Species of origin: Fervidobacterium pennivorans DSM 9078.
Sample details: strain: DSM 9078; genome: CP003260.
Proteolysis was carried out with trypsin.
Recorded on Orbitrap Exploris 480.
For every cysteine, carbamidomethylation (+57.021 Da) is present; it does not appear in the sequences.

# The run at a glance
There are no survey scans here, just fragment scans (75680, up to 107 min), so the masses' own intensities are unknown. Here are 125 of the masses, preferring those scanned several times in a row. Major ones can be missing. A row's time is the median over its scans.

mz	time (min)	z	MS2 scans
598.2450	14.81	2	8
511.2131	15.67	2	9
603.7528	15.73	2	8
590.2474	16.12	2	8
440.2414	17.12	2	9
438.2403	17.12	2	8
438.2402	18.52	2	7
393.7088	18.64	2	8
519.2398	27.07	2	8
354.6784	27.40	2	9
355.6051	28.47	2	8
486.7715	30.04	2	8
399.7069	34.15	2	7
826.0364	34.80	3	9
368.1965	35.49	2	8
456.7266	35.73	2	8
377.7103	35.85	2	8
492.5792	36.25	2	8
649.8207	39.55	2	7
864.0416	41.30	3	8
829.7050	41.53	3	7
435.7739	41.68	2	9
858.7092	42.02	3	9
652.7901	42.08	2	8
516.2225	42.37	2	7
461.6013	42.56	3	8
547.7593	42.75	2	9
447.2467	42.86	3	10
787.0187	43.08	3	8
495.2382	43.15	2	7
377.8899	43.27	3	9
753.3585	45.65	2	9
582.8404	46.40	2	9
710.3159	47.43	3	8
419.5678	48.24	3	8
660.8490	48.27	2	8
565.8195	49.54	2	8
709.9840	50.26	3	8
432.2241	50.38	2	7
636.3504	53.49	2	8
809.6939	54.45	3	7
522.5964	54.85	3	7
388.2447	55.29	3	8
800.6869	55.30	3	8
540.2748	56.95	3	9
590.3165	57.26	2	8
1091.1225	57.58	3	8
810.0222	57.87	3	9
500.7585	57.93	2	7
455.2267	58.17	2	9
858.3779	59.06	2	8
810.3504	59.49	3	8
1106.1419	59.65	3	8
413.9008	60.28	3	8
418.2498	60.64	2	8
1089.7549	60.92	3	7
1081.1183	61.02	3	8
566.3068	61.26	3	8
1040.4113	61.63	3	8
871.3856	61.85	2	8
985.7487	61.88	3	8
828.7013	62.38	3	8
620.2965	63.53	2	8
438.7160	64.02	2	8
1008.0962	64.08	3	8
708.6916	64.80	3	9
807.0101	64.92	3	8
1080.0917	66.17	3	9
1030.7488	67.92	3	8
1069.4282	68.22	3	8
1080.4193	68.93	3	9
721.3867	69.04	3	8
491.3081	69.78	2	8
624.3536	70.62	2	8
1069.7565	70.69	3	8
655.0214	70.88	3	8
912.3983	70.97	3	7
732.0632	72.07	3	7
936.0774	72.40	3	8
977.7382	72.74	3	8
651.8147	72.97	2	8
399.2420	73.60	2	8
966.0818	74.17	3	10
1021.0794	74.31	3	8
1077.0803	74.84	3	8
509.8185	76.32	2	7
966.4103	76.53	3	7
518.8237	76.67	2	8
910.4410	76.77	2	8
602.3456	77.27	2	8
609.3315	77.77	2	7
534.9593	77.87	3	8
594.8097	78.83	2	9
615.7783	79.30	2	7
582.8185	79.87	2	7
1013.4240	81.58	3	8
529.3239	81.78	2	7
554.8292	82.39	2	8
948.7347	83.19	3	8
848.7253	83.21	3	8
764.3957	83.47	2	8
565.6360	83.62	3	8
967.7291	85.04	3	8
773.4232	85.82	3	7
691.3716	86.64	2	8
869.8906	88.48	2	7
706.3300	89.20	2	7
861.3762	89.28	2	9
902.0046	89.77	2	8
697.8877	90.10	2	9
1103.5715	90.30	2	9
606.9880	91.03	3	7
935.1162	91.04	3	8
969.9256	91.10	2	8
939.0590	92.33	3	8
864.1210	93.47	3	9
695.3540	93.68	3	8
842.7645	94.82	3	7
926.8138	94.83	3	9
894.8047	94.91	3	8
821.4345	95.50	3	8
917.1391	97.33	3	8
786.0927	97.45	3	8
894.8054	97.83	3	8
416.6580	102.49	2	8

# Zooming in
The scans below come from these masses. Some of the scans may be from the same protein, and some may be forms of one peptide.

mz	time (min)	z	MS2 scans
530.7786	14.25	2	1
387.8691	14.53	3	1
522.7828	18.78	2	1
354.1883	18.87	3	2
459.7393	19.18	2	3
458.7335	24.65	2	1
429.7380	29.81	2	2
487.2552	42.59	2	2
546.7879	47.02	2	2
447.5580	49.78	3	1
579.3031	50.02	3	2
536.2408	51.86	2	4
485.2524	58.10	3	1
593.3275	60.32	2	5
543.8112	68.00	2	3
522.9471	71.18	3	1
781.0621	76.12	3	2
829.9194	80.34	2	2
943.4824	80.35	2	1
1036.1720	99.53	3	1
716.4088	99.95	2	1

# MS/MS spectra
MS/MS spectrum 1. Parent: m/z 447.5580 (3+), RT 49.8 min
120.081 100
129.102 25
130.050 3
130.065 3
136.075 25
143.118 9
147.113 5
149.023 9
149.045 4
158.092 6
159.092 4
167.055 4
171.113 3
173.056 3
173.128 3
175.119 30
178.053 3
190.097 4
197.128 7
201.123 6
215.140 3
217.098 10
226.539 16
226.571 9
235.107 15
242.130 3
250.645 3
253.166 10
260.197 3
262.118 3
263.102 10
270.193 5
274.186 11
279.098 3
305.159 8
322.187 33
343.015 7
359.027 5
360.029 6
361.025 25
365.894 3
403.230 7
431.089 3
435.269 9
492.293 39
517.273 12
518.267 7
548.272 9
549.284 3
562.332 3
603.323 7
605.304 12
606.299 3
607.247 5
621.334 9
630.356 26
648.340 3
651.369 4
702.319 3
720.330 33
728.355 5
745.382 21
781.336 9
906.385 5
Suggested sequence: IRYDGDEGLFR (0.99)
What each peak is: F immonium (120.08); y4 (492.29); b6 (720.33); y2 (322.19); y1 (175.12); Y immonium (136.08); b5 (605.30); b2-NH3 (253.17); y3 (435.27); y5 (621.33); int(GL-CO) (143.12); y2-NH3 (305.16); y5-H2O (603.32); y1-NH3 (158.09); b8 (906.39); b2 (270.19); b6-H2O (702.32); int(DG) (173.06); int(YD) (279.10); int(GL) (171.11)

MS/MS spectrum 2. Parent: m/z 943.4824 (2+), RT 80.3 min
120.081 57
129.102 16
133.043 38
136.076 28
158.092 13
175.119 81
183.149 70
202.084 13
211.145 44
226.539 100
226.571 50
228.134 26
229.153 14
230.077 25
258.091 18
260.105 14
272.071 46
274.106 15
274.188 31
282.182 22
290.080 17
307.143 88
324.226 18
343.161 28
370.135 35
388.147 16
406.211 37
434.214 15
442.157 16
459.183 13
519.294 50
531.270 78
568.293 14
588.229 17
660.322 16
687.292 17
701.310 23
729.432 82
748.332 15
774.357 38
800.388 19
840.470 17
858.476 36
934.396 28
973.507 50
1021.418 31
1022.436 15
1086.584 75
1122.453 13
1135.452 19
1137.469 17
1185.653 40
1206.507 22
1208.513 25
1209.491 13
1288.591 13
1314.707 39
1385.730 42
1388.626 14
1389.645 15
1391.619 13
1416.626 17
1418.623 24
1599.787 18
Suggested sequence: INDSAAEVLDEPILVCK (0.99)
What each peak is: y2 (307.14); y6 (729.43); y9 (1086.58); y4 (519.29); y8 (973.51); y12 (1385.73); y10 (1185.65); y11 (1314.71); C(cam) immonium (133.04); y3 (406.21); y7 (858.48); b3 (343.16); b2 (228.13); b7 (701.31); int(PIL) (324.23); y7-H2O (840.47); y1-H2O (129.10); int(NDSA) (388.15)

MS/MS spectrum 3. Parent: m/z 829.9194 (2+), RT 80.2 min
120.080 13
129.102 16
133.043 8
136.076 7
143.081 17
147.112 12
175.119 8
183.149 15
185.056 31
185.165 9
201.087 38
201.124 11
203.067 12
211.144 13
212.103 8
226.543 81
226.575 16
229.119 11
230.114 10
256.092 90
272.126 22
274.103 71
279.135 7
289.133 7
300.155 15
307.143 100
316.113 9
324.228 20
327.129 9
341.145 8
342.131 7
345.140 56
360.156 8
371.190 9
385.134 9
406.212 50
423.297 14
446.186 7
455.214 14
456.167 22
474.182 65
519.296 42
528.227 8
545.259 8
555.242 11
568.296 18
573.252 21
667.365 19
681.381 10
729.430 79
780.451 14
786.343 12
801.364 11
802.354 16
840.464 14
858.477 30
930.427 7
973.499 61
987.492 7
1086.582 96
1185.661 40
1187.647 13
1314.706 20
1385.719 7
Relative to scan 2, the neutral mass is about 227.13 Da lighter. Shared peaks include scan 2's y4, y6, y7, y8, y9, y10, y11 and y12. Shifted by that mass: that scan's b7 to 474.18 (b5 here).
Suggested sequence: DSAAEVLDEPILVCK (0.99)
What each peak is: y2 (307.14); y9 (1086.58); b3-H2O (256.09); y6 (729.43); b3 (274.10); b5 (474.18); y8 (973.50); b4 (345.14); y3 (406.21); y4 (519.30); y10 (1185.66); int(AE) (201.09); b2-H2O (185.06); y7 (858.48); int(AAE) (272.13); b5-H2O (456.17); b6 (573.25); y11 (1314.71); int(PIL) (324.23); int(AA) (143.08); y1-H2O (129.10); int(PI-CO) (183.15); int(AEV) (300.16); int(LDEP) (455.21); y7-H2O (840.46); int(PILV) (423.30); int(PI) (211.14); y1 (147.11); b2 (203.07); b6-H2O (555.24); b8 (801.36); int(EV-CO) (201.12); int(EV) (229.12); int(SAA) (230.11); int(AAEV) (371.19); b4-H2O (327.13); C(cam) immonium (133.04); a6 (545.26); int(SAA-H2O) (212.10); int(DEP) (342.13); y12 (1385.72); a5 (446.19); y2-H2O (289.13)

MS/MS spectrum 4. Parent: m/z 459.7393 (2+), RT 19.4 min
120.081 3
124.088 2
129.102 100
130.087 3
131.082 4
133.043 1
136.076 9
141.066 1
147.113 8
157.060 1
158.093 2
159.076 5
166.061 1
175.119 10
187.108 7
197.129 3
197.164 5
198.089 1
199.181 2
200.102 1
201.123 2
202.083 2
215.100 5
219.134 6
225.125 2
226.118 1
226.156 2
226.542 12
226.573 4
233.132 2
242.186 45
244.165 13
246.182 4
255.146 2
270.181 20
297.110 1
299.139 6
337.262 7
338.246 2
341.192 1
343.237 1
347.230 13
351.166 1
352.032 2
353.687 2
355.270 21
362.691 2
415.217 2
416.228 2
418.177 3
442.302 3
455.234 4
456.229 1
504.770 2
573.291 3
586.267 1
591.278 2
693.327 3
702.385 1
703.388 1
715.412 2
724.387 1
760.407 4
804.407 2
Suggested sequence: ASGTCVVPK (0.90)
What each peak is: y1-H2O (129.10); y2 (244.17); y1 (147.11); b2 (159.08); a2 (131.08); y7 (760.41); y4 (442.30); y1-NH3 (130.09); y2-H2O (226.16); y8-H2O++ (415.22); b2-H2O (141.07); b3-H2O (198.09); C(cam) immonium (133.04); y3 (343.24)

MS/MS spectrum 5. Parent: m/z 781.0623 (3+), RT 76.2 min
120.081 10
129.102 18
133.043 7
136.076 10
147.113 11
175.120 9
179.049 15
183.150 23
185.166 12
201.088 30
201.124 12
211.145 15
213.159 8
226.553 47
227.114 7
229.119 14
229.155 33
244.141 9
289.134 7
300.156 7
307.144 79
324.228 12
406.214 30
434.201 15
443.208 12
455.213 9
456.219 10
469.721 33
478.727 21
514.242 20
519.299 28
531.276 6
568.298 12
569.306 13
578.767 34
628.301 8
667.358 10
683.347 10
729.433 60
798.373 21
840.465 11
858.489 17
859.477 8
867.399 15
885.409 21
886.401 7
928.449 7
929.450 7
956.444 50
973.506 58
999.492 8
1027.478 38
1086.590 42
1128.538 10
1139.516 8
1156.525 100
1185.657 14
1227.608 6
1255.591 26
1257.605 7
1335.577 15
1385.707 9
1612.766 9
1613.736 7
Compared with scan 2, this peptide measures about 455.21 Da heavier. Recurring here: that scan's y2, y3, y4, y6, y8, y9 and y10. Shifted by that mass: scan 2's b2 to 683.35 (b6 here), b3 to 798.37 (b7 here), b7 to 1156.53 (b11 here).
Suggested sequence: SRPDINDSAAEVLDEPILVCK (0.99)
What each peak is: b11 (1156.53); y2 (307.14); y6 (729.43); y8 (973.51); b9 (956.44); y9 (1086.59); b10 (1027.48); b11++ (578.77); b9-H2O++ (469.72); int(AE) (201.09); y3 (406.21); y4 (519.30); b12 (1255.59); int(PI-CO) (183.15); b7 (798.37); b8 (885.41); b9++ (478.73); b10++ (514.24); y1-H2O (129.10); b8-H2O++ (434.20); int(PI) (211.15); b8-H2O (867.40); int(DI) (229.12); y10 (1185.66); b5 (569.31); int(DI-CO) (201.12); int(PIL) (324.23); b8++ (443.21); int(VL-CO) (185.17); y7-H2O (840.47); y1 (147.11); b4 (456.22); b6 (683.35); a11 (1128.54); b2 (244.14); b15 (1612.77); int(LDEP) (455.21); b12++ (628.30); int(VL) (213.16); a10 (999.49); a9 isotope (929.45); y2-H2O (289.13); b2-NH3 (227.11); C(cam) immonium (133.04); int(AEV) (300.16); a9 (928.45)

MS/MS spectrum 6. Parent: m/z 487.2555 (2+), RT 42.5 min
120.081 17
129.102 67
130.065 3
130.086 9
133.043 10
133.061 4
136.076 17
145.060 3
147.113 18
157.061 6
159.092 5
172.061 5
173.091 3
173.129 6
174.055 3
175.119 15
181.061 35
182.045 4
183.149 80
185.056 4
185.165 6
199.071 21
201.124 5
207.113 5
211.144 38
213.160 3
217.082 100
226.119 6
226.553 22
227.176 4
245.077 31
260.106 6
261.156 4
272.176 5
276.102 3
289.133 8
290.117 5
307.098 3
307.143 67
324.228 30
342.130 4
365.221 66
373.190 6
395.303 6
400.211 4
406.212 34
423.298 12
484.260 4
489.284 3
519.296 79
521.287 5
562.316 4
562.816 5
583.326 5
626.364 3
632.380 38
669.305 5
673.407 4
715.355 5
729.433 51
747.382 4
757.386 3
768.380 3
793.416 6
Relative to scan 3, the neutral mass is about 685.33 Da lighter. Shared peaks include scan 3's y1, y2, y3, y4 and y6.
Suggested sequence: DEPILVCK (0.99)
What each peak is: a2 (217.08); int(PI-CO) (183.15); y4 (519.30); y2 (307.14); y1-H2O (129.10); y6++ (365.22); y6 (729.43); int(PI) (211.14); y5 (632.38); y3 (406.21); b2 (245.08); int(PIL) (324.23); y1 (147.11); int(PILV) (423.30); C(cam) immonium (133.04); y1-NH3 (130.09); y2-H2O (289.13); int(VC) (260.11); int(LV-CO) (185.17); int(LVC) (373.19); int(PILVC) (583.33); y2-NH3 (290.12); b3 (342.13); int(IL) (227.18); int(LV) (213.16)

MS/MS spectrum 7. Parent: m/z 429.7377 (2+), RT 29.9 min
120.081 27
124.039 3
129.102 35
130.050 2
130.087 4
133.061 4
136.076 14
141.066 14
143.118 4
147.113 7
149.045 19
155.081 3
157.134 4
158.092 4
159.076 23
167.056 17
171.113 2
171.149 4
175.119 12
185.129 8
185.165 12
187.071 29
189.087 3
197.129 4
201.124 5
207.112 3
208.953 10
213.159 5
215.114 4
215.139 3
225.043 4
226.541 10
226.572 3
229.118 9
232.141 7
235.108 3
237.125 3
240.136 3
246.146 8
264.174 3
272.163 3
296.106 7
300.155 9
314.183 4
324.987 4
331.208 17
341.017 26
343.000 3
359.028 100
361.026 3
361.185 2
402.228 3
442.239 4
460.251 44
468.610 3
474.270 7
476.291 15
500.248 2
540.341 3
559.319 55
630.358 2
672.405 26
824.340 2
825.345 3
Suggested sequence: GEIVEVGR (0.99)
What each peak is: y5 (559.32); y4 (460.25); b2 (187.07); y6 (672.41); a2 (159.08); y3 (331.21); y1 (175.12); b3 (300.16); y2 (232.14); y4-H2O (442.24); y1-NH3 (158.09); y2-NH3 (215.11); y3-NH3 (314.18); a3 (272.16)

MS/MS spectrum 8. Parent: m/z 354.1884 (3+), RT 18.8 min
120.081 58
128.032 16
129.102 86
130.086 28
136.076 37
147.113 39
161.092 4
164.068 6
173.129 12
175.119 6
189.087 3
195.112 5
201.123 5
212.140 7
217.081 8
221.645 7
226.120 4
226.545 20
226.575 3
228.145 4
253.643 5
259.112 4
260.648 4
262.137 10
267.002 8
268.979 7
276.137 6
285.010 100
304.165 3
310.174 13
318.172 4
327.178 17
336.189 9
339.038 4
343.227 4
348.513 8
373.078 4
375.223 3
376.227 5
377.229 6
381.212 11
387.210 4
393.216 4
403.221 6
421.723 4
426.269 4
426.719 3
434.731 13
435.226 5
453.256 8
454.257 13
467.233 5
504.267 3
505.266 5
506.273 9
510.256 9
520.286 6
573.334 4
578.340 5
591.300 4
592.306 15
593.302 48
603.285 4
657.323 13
Suggested sequence: KM(ox)KFEAYK (0.99)
What each peak is: y1-H2O (129.10); F immonium (120.08); y1 (147.11); Y immonium (136.08); y1-NH3 (130.09); y5 (657.32); y2 (310.17); y3 (381.21); y4 (510.26); prec-NH3+++ (348.51); b2-CH4SO (212.14); b2 (276.14); b2-NH3 (259.11); y6++ (393.22); b3-NH3 (387.21)

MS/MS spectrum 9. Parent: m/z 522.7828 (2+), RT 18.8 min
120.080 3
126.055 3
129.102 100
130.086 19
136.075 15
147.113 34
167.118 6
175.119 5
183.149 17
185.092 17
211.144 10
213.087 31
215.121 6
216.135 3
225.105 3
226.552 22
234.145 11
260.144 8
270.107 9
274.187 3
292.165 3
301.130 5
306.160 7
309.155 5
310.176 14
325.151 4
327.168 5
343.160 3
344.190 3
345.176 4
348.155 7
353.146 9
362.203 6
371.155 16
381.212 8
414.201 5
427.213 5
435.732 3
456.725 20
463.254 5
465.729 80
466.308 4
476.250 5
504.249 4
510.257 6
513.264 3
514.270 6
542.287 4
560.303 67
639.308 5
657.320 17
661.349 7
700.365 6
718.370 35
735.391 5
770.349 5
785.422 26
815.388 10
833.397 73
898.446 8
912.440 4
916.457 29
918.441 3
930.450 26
Against scan 8, this peptide measures about 15.99 Da lighter. The peaks in common include scan 8's y1, y2, y3, y4 and y5. Moved by the same mass: that scan's b2 to 260.14.
Suggested sequence: KMKFEAYK (0.99)
What each peak is: y1-H2O (129.10); b6-NH3 (718.37); y1 (147.11); y7 (916.46); y6 (785.42); y1-NH3 (130.09); y5 (657.32); Y immonium (136.08); y2 (310.18); y3 (381.21); b2 (260.14); b7 (898.45); int(FEA) (348.16); prec-NH3++ (514.27); y4 (510.26); y5-H2O (639.31); b6 (735.39); int(KFEA) (476.25); F immonium (120.08); y2-H2O (292.17)
Likely interfering peptide: LPDGTPTQSK, 2+, precursor 522.27. Ions: b2 (211.14); y2 (234.15); y3 (362.20); y4 (463.25); y5 (560.30); y6 (661.35); y8 (833.40); y9 (930.45)

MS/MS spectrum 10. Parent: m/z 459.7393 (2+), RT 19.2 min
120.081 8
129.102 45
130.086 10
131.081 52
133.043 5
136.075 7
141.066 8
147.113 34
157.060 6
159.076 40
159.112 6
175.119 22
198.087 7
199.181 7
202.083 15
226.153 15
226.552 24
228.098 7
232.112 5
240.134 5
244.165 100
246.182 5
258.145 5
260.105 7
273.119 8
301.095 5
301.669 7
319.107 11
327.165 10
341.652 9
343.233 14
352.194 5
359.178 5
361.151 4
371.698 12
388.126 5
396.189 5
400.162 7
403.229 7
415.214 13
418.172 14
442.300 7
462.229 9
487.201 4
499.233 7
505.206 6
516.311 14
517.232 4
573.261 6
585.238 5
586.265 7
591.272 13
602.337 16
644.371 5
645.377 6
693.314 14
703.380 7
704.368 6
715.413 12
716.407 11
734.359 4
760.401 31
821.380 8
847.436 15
Same precursor as scan 4 and at about the same time. Shared peaks include scan 4's b2, y1, y2, y3, y4 and y7.
Suggested sequence: ASGTCVVPK (0.99)
What each peak is: y2 (244.17); a2 (131.08); y1-H2O (129.10); b2 (159.08); y1 (147.11); y7 (760.40); y5 (602.34); y2-H2O (226.15); y8 (847.44); y3 (343.23); int(GTCV) (418.17); y8-H2O++ (415.21); y7-H2O++ (371.70); int(GTC) (319.11); y1-NH3 (130.09); b2-H2O (141.07); y4 (442.30); b3-H2O (198.09); int(CV) (260.11); y6 (703.38); y5++ (301.67); C(cam) immonium (133.04); y6++ (352.19); int(CV-CO) (232.11); int(GTC-H2O) (301.10); int(TCV) (361.15)
Likely interfering peptide: SNAQLVER, 2+, precursor 458.75. Ions: y1 (175.12); b2 (202.08); b3 (273.12); y3 (403.23); y4 (516.31); y5 (644.37); y6 (715.41)

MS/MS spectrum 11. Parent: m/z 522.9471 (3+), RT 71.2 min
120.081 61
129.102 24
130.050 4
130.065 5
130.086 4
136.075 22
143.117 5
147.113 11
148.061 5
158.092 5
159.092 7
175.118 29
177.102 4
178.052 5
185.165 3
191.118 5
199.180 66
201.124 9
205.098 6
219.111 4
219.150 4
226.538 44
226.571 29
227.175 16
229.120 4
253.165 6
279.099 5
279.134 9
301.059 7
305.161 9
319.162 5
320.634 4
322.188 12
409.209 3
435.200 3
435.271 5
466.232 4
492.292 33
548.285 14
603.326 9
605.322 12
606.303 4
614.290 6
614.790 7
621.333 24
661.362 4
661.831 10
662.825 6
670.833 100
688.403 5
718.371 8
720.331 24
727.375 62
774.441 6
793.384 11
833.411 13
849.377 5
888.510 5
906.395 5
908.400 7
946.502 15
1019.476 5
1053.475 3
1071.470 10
Relative to scan 1, this peptide measures about 226.17 Da heavier. The peaks in common include scan 1's y1, y2, y3, y4 and y5. Shifted by that mass: scan 1's b6 to 946.50 (b8 here).
Suggested sequence: LLIRYDGDEGLFR (0.99)
What each peak is: y11++ (670.83); a2 (199.18); y12++ (727.38); F immonium (120.08); y4 (492.29); y1 (175.12); y5 (621.33); Y immonium (136.08); b2 (227.18); b8 (946.50); int(IRYD) (548.29); y2 (322.19); y7 (793.38); y11-H2O++ (661.83); y9 (1071.47); y5-H2O (603.33); y2-NH3 (305.16); y12-H2O++ (718.37); y10++ isotope (614.79); y10++ (614.29); y3 (435.27); y1-NH3 (158.09); int(YD) (279.10); int(RYD) (435.20)

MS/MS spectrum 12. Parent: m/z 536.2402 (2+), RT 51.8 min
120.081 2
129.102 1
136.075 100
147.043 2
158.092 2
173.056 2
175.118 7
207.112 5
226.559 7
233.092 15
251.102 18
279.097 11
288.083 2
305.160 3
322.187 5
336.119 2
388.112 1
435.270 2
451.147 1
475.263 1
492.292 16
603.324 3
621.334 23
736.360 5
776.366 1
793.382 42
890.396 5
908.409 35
Compared with scan 1, the neutral mass is about 269.19 Da lighter. Shared peaks include scan 1's y1, y2, y3, y4 and y5. Moved by the same mass: scan 1's b5 to 336.12 (b3 here), b6 to 451.15 (b4 here).
Suggested sequence: YDGDEGLFR (0.99)
What each peak is: Y immonium (136.08); y7 (793.38); y8 (908.41); y5 (621.33); a2 (251.10); y4 (492.29); b2 (279.10); y1 (175.12); y6 (736.36); y2 (322.19); y8-H2O (890.40); y5-H2O (603.32); y2-NH3 (305.16); F immonium (120.08); int(DGD) (288.08); int(DG) (173.06); y3 (435.27); y1-NH3 (158.09); b3 (336.12); y4-NH3 (475.26); b4 (451.15)

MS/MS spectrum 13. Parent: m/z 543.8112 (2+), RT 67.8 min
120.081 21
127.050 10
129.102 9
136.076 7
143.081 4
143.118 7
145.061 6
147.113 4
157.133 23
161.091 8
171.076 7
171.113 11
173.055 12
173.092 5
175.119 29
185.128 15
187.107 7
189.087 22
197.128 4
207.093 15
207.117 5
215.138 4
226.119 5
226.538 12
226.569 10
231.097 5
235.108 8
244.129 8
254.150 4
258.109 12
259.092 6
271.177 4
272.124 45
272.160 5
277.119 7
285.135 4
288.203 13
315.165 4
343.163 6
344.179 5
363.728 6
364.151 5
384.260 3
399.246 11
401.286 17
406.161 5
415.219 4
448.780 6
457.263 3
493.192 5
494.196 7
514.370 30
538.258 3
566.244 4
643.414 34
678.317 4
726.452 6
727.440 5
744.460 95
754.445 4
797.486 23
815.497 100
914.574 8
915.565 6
Suggested sequence: GDVATELLIR (0.99)
What each peak is: y7 (815.50); y6 (744.46); b3 (272.12); y5 (643.41); y4 (514.37); y1 (175.12); y7-H2O (797.49); y3 (401.29); y2 (288.20); b2 (173.06); y7-H2O++ (399.25); int(VA) (171.11); a3 (244.13); y8 (914.57); int(VA-CO) (143.12); a2 (145.06); y6-H2O++ (363.73); b4 (343.16); y8-H2O++ (448.78); y6-H2O (726.45); int(TEL) (344.18); y6-NH3 (727.44); int(AT) (173.09); int(TE) (231.10); int(VAT) (272.16); int(VAT-H2O) (254.15); int(ATEL) (415.22); a4 (315.17); y2-NH3 (271.18); int(TELL) (457.26); y3-NH3 (384.26)

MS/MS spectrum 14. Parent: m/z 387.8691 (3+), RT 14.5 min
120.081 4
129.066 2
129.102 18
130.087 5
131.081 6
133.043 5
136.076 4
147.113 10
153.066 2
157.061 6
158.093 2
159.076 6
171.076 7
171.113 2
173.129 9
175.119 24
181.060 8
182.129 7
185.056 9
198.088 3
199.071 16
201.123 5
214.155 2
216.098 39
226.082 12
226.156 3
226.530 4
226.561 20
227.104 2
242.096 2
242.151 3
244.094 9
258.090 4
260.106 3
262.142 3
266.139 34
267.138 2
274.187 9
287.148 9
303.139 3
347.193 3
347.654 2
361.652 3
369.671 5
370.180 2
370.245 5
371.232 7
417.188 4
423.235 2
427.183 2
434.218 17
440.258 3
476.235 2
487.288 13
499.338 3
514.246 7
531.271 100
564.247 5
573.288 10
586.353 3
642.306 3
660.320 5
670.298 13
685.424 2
Relative to scan 4, the neutral mass is about 243.12 Da heavier. Recurring here: scan 4's b2 and y1. Moved by the same mass: that scan's y2 to 487.29 (y4 here), y3 to 586.35 (y5 here), y4 to 685.42 (y6 here).
Suggested sequence: ASGTCVVPKDK (0.99)
What each peak is: b3 (216.10); y1-H2O (129.10); y4 (487.29); y1 (147.11); b2 (159.08); a2 (131.08); y1-NH3 (130.09); C(cam) immonium (133.04); y2 (262.14); b3-H2O (198.09); y5 (586.35); y6 (685.42); y7++ (423.24)

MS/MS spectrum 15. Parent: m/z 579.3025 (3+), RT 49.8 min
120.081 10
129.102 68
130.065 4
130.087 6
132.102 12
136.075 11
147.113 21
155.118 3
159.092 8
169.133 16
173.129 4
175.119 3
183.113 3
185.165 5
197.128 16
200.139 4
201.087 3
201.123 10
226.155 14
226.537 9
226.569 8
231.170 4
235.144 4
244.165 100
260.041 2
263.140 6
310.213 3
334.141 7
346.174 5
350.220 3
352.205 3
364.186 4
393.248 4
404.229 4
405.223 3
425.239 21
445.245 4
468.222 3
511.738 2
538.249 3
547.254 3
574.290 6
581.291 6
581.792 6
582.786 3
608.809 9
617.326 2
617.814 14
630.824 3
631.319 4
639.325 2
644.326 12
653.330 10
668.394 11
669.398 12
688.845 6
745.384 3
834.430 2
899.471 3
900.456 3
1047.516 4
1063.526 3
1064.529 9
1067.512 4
Suggested sequence: VIHSRPDINDSAAEVL (0.80)
What each peak is: b11++ (617.81); b12-H2O++ (644.33); y1 (132.10); b12++ (653.33); b11-H2O++ (608.81); b13++ (688.85); b10++ (574.29); a2 (185.17); y2 (231.17); b3 (350.22)

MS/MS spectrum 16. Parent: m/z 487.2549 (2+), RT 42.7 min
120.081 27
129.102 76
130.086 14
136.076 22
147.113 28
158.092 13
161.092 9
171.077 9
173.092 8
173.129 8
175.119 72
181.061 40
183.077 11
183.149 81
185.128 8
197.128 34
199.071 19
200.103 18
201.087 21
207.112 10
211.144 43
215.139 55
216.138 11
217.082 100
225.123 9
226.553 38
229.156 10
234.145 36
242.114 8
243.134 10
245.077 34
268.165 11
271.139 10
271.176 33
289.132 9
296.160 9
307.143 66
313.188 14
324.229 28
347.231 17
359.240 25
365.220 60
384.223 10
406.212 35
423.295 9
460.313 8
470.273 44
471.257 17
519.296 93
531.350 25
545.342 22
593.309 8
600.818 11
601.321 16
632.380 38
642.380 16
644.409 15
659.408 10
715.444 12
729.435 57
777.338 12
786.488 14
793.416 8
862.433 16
The same precursor as scan 6 and at about the same time. Recurring here: that scan's b2, y1, y2, y3, y4, y5, y6 and y6++.
Suggested sequence: DEPILVCK (0.99)
What each peak is: a2 (217.08); y4 (519.30); y1-H2O (129.10); y2 (307.14); y6++ (365.22); y6 (729.44); y5 (632.38); y3 (406.21); b2 (245.08); int(PIL) (324.23); y1 (147.11); y1-NH3 (130.09); int(PILV) (423.30); y2-H2O (289.13)

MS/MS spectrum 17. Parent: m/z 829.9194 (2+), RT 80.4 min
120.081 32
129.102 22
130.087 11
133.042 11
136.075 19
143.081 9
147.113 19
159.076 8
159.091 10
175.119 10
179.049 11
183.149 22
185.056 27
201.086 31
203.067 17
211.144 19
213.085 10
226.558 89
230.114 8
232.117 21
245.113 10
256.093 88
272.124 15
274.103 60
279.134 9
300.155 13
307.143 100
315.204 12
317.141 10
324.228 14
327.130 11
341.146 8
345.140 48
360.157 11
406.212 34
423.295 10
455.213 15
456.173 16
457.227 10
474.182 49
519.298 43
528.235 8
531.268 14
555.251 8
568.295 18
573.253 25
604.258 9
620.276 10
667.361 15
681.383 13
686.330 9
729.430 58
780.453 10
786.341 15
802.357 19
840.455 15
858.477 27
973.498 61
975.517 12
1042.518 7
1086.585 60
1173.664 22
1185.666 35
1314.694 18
The same precursor as scan 3 and at about the same time. Shared peaks include scan 3's y3, y4, y6, y7, y8, y9, y10 and y11.
Suggested sequence: DSAAEVLDEPILVCK (0.99)
What each peak is: y2 (307.14); b3-H2O (256.09); y8 (973.50); b3 (274.10); y9 (1086.59); y6 (729.43); b5 (474.18); b4 (345.14); y4 (519.30); y10 (1185.67); y3 (406.21); int(AE) (201.09); b2-H2O (185.06); y7 (858.48); b6 (573.25); int(PI-CO) (183.15); y1-H2O (129.10); y1 (147.11); int(PI) (211.14); y11 (1314.69); b2 (203.07); b5-H2O (456.17); int(AAE) (272.12); int(LDEP) (455.21); y7-H2O (840.46); int(PIL) (324.23); int(AEV) (300.16); y1-NH3 (130.09); C(cam) immonium (133.04); b4-H2O (327.13); int(PILV) (423.30); int(EVLD) (457.23); b7 (686.33); int(AA) (143.08); int(SAA) (230.11); int(SA) (159.08)

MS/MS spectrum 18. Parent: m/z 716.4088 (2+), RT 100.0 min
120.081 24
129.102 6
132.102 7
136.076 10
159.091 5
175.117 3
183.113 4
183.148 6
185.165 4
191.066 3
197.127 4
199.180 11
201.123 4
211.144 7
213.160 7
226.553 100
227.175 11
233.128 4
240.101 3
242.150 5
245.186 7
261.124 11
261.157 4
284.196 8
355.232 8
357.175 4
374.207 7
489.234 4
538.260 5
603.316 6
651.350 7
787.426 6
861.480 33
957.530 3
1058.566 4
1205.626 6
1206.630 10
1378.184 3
Suggested sequence: ILQLFGDVATELL (0.99)
What each peak is: F immonium (120.08); b2 (227.18); a2 (199.18); b3 (355.23); y1 (132.10); y2 (245.19); y11 (1205.63); b7 (787.43); b10 (1058.57); b9 (957.53)

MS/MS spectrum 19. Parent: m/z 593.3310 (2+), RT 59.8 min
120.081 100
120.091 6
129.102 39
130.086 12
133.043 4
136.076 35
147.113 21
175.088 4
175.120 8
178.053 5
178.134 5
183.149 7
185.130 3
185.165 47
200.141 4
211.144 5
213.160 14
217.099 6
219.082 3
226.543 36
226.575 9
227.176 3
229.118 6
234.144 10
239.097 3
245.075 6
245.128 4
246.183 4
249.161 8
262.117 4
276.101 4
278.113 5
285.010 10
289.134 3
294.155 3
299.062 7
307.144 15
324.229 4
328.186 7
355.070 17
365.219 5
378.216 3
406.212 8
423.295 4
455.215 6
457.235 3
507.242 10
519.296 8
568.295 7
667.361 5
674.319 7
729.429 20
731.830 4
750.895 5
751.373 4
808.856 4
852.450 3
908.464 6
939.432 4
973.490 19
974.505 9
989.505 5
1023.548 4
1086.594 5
Against scan 6, this peptide measures about 212.15 Da heavier. Shared peaks include that scan's y1, y2, y3, y4, y6 and y6++. Moved by the same mass: that scan's b2 to 457.24 (b4 here).
Suggested sequence: VLDEPILVCK (0.99)
What each peak is: a2 (185.17); y1-H2O (129.10); y1 (147.11); y6 (729.43); y8 (973.49); y2 (307.14); b2 (213.16); y1-NH3 (130.09); y3 (406.21); y4 (519.30); b3 (328.19); int(LDEP) (455.22); y6++ (365.22); b6 (667.36); y9 (1086.59); int(PIL) (324.23); int(PILV) (423.30); C(cam) immonium (133.04); y2-H2O (289.13); b4 (457.24)

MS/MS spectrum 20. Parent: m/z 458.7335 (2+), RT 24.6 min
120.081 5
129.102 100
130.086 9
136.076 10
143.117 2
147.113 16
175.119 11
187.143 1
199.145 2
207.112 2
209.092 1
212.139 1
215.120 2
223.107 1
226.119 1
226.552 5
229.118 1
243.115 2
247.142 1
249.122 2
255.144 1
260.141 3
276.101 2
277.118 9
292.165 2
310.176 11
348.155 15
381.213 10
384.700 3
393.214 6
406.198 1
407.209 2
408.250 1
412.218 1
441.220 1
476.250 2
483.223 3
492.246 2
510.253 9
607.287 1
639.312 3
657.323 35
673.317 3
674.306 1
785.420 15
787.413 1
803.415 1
Against scan 9, the neutral mass is about 128.10 Da lighter. Shared peaks include scan 9's y1, y2, y3, y4, y5 and y6. Shifted by that mass: scan 9's b6 to 607.29 (b5 here).
Suggested sequence: MKFEAYK (0.99)
What each peak is: y1-H2O (129.10); y5 (657.32); y1 (147.11); y6 (785.42); int(FEA) (348.16); y2 (310.18); y3 (381.21); Y immonium (136.08); y4 (510.25); y1-NH3 (130.09); int(FE) (277.12); y6++ (393.21); F immonium (120.08); b2 (260.14); y6-NH3++ (384.70); y5-H2O (639.31); int(FE-CO) (249.12); b3 (407.21); y4-H2O (492.25); int(KFEA) (476.25); b2-NH3 (243.12); y2-H2O (292.17); b5 (607.29)

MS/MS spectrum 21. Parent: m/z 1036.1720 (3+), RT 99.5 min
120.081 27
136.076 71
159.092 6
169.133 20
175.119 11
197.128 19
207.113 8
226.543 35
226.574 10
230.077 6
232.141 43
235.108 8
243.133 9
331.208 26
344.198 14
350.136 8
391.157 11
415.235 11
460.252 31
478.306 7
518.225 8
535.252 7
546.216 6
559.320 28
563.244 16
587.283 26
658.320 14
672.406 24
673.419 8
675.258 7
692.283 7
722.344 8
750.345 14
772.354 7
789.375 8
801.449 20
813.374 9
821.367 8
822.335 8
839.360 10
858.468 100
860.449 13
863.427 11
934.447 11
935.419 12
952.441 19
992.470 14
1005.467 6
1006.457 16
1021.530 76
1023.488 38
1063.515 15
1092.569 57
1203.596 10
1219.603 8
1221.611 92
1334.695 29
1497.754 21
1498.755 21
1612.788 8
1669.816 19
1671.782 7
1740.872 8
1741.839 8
Relative to scan 7, the neutral mass is about 2248.03 Da heavier. The peaks in common include scan 7's y1, y2, y3, y4, y5 and y6.
Suggested sequence: AYDNVEFLAPVFAGDYIEAYGEIVEVGR (0.99)
What each peak is: y8 (858.47); y11 (1221.61); y9 (1021.53); Y immonium (136.08); y10 (1092.57); y2 (232.14); b9 (1023.49); y4 (460.25); y12 (1334.70); y5 (559.32); F immonium (120.08); y3 (331.21); int(PVFAGD) (587.28); y6 (672.41); y13 isotope (1498.76); y13 (1497.75); y7 (801.45); int(PV-CO) (169.13); int(PV) (197.13); b8 (952.44); y15 (1669.82); b9-NH3 (1006.46); b5 (563.24); int(PVF) (344.20); b8-NH3 (935.42); int(APVF) (415.24); y1 (175.12); y11-H2O (1203.60); b7 (839.36); int(IE) (243.13); b11 (1219.60); b7-NH3 (822.34); b3 (350.14); a2 (207.11); y14 (1612.79); b2 (235.11); a5 (535.25); b6-NH3 (675.26); b6 (692.28); b9-H2O (1005.47); b5-NH3 (546.22); int(DN) (230.08)

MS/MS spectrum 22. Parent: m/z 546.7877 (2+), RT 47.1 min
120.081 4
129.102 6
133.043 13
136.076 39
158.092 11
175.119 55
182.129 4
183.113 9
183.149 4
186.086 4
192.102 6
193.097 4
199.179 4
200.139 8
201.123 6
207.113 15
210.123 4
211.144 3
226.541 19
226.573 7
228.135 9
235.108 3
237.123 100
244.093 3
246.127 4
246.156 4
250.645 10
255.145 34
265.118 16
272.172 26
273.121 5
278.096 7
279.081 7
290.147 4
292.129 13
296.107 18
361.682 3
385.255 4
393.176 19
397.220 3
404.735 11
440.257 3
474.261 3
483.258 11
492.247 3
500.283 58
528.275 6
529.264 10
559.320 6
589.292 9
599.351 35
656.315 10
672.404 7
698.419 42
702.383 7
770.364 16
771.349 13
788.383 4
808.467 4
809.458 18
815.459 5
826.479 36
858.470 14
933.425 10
Relative to scan 7, this peptide measures about 234.10 Da heavier. The peaks in common include that scan's y1, y5 and y6.
Suggested sequence: AYGEIVEVGR (0.98)
What each peak is: y1 (175.12); Y immonium (136.08); a2 (207.11); y8 (858.47); b3 (292.13); y1-NH3 (158.09); y6 (672.40); y5 (559.32); b2 (235.11)

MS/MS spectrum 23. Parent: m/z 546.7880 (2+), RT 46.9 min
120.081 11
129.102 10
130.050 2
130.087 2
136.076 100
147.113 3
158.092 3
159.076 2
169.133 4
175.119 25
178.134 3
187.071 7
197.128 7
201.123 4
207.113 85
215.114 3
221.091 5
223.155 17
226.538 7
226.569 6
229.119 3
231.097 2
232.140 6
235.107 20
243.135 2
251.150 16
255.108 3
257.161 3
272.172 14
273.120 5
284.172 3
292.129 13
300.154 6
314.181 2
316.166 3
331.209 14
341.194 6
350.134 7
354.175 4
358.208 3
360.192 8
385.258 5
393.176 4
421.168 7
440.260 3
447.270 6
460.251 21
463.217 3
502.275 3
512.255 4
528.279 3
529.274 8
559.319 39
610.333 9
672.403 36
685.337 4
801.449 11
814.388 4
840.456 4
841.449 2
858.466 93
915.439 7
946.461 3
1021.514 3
The same precursor as scan 22 and at about the same time. The peaks in common include scan 22's b2, b3, y1, y5, y6 and y8.
Suggested sequence: AYGEIVEVGR (0.99)
What each peak is: Y immonium (136.08); y8 (858.47); a2 (207.11); y5 (559.32); y6 (672.40); y1 (175.12); y4 (460.25); b2 (235.11); y3 (331.21); b3 (292.13); y7 (801.45); int(YGE) (350.13); int(GE) (187.07); b4 (421.17); y2 (232.14); int(GEI) (300.15); int(YG) (221.09); a4 (393.18); y8-H2O (840.46); int(VE-CO) (201.12); int(VE) (229.12); y2-NH3 (215.11); y1-NH3 (158.09); int(YGEI) (463.22); int(GE-CO) (159.08); int(EI) (243.14); y3-NH3 (314.18)

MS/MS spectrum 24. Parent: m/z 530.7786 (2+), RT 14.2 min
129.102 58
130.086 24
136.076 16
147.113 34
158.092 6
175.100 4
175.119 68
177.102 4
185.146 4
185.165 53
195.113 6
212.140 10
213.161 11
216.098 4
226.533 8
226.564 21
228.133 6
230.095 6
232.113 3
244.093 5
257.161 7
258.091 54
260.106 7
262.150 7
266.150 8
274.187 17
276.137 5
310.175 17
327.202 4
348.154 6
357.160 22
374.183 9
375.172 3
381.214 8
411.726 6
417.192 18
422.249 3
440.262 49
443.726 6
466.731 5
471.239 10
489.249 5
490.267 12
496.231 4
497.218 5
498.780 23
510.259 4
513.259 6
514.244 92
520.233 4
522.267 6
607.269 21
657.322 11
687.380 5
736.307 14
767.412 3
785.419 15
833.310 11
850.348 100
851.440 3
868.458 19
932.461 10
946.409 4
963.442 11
Same neutral mass as scan 8, at another charge, but 5 min earlier. The peaks in common include that scan's b2, y1, y2, y3, y4 and y5.
Suggested sequence: KM(ox)KFEAYK (0.99)
What each peak is: y1-H2O (129.10); y1 (147.11); y1-NH3 (130.09); prec-CH4SO++ (498.78); y7-CH4SO (868.46); y2 (310.18); Y immonium (136.08); y6 (785.42); y5 (657.32); y7 (932.46); b2-CH4SO (212.14); y3 (381.21); prec-NH3++ (522.27); b6-CH4SO (687.38); b2 (276.14); y7++ (466.73); y4 (510.26); y6-H2O (767.41)
Likely interfering peptide: VINESEESR, 2+, precursor 531.76. Ions: y1 (175.12); b2 (213.16); y2 (262.15); b3 (327.20); y4 (520.23); y5 (607.27); y6 (736.31); y7 (850.35); y8 (963.44)

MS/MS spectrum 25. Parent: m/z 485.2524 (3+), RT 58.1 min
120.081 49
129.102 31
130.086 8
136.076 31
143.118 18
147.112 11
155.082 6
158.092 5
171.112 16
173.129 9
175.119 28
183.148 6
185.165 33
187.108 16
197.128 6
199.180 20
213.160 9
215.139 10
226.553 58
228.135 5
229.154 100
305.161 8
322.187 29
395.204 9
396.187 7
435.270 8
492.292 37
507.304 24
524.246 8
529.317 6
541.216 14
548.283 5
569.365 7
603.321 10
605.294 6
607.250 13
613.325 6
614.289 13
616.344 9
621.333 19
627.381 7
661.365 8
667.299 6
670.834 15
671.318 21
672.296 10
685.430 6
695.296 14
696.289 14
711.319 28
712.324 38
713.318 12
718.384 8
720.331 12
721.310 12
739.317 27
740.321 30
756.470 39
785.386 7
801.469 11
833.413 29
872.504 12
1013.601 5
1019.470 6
Against scan 1, the neutral mass is about 113.08 Da heavier. Shared peaks include scan 1's y1, y2, y3, y4 and y5. Shifted by that mass: scan 1's b5 to 718.38 (b6 here), b6 to 833.41 (b7 here), b8 to 1019.47 (b9 here).
Suggested sequence: LIRYDGDEGLFR (0.99)
What each peak is: F immonium (120.08); y4 (492.29); Y immonium (136.08); b7 (833.41); y2 (322.19); y1 (175.12); a2 (199.18); y5 (621.33); y11++ (670.83); y10++ (614.29); y5-H2O (603.32); b6 (718.38); y2-NH3 (305.16); b5 (661.37); y3 (435.27); b4-NH3 (529.32); b9 (1019.47); y1-NH3 (158.09); int(IRYD) (548.28)

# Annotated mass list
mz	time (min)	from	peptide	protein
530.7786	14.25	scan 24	KM(ox)KFEAYK	Acyl-CoA hydrolase (H9UAY3)
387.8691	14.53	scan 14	ASGTCVVPKDK	Acyl-CoA hydrolase (H9UAY3)
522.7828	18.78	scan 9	KMKFEAYK	Acyl-CoA hydrolase (H9UAY3)
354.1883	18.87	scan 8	KM(ox)KFEAYK	Acyl-CoA hydrolase (H9UAY3)
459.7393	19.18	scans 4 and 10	ASGTCVVPK	Acyl-CoA hydrolase (H9UAY3)
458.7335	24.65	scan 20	MKFEAYK	Acyl-CoA hydrolase (H9UAY3)
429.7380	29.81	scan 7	GEIVEVGR	Acyl-CoA hydrolase (H9UAY3)
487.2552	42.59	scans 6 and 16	DEPILVCK	Acyl-CoA hydrolase (H9UAY3)
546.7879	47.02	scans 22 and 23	AYGEIVEVGR	Acyl-CoA hydrolase (H9UAY3)
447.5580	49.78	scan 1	IRYDGDEGLFR	Acyl-CoA hydrolase (H9UAY3)
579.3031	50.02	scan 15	VIHSRPDINDSAAEVL (uncertain)	Acyl-CoA hydrolase (H9UAY3), if the peptide is right
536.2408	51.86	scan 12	YDGDEGLFR	Acyl-CoA hydrolase (H9UAY3)
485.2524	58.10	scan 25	LIRYDGDEGLFR	Acyl-CoA hydrolase (H9UAY3)
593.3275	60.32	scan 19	VLDEPILVCK	Acyl-CoA hydrolase (H9UAY3)
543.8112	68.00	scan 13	GDVATELLIR	Acyl-CoA hydrolase (H9UAY3)
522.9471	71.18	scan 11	LLIRYDGDEGLFR	Acyl-CoA hydrolase (H9UAY3)
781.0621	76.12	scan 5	SRPDINDSAAEVLDEPILVCK	Acyl-CoA hydrolase (H9UAY3)
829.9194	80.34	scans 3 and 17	DSAAEVLDEPILVCK	Acyl-CoA hydrolase (H9UAY3)
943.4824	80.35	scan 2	INDSAAEVLDEPILVCK	Acyl-CoA hydrolase (H9UAY3)
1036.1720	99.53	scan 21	AYDNVEFLAPVFAGDYIEAYGEIVEVGR	Acyl-CoA hydrolase (H9UAY3)
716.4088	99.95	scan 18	ILQLFGDVATELL	Acyl-CoA hydrolase (H9UAY3)

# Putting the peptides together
- Scans 1, 2, 3, 4, 5, 6, 7, 8, 9, 10, 11, 12, 13, 14, 16, 17, 18, 19, 20, 21, 22, 23, 24 and 25: 18 peptides of Acyl-CoA hydrolase (Ferpe_0538, H9UAY3). These scans cover residues 35-86, 90-97 and 101-132 of its 139 residues. Scan 15 may belong here too.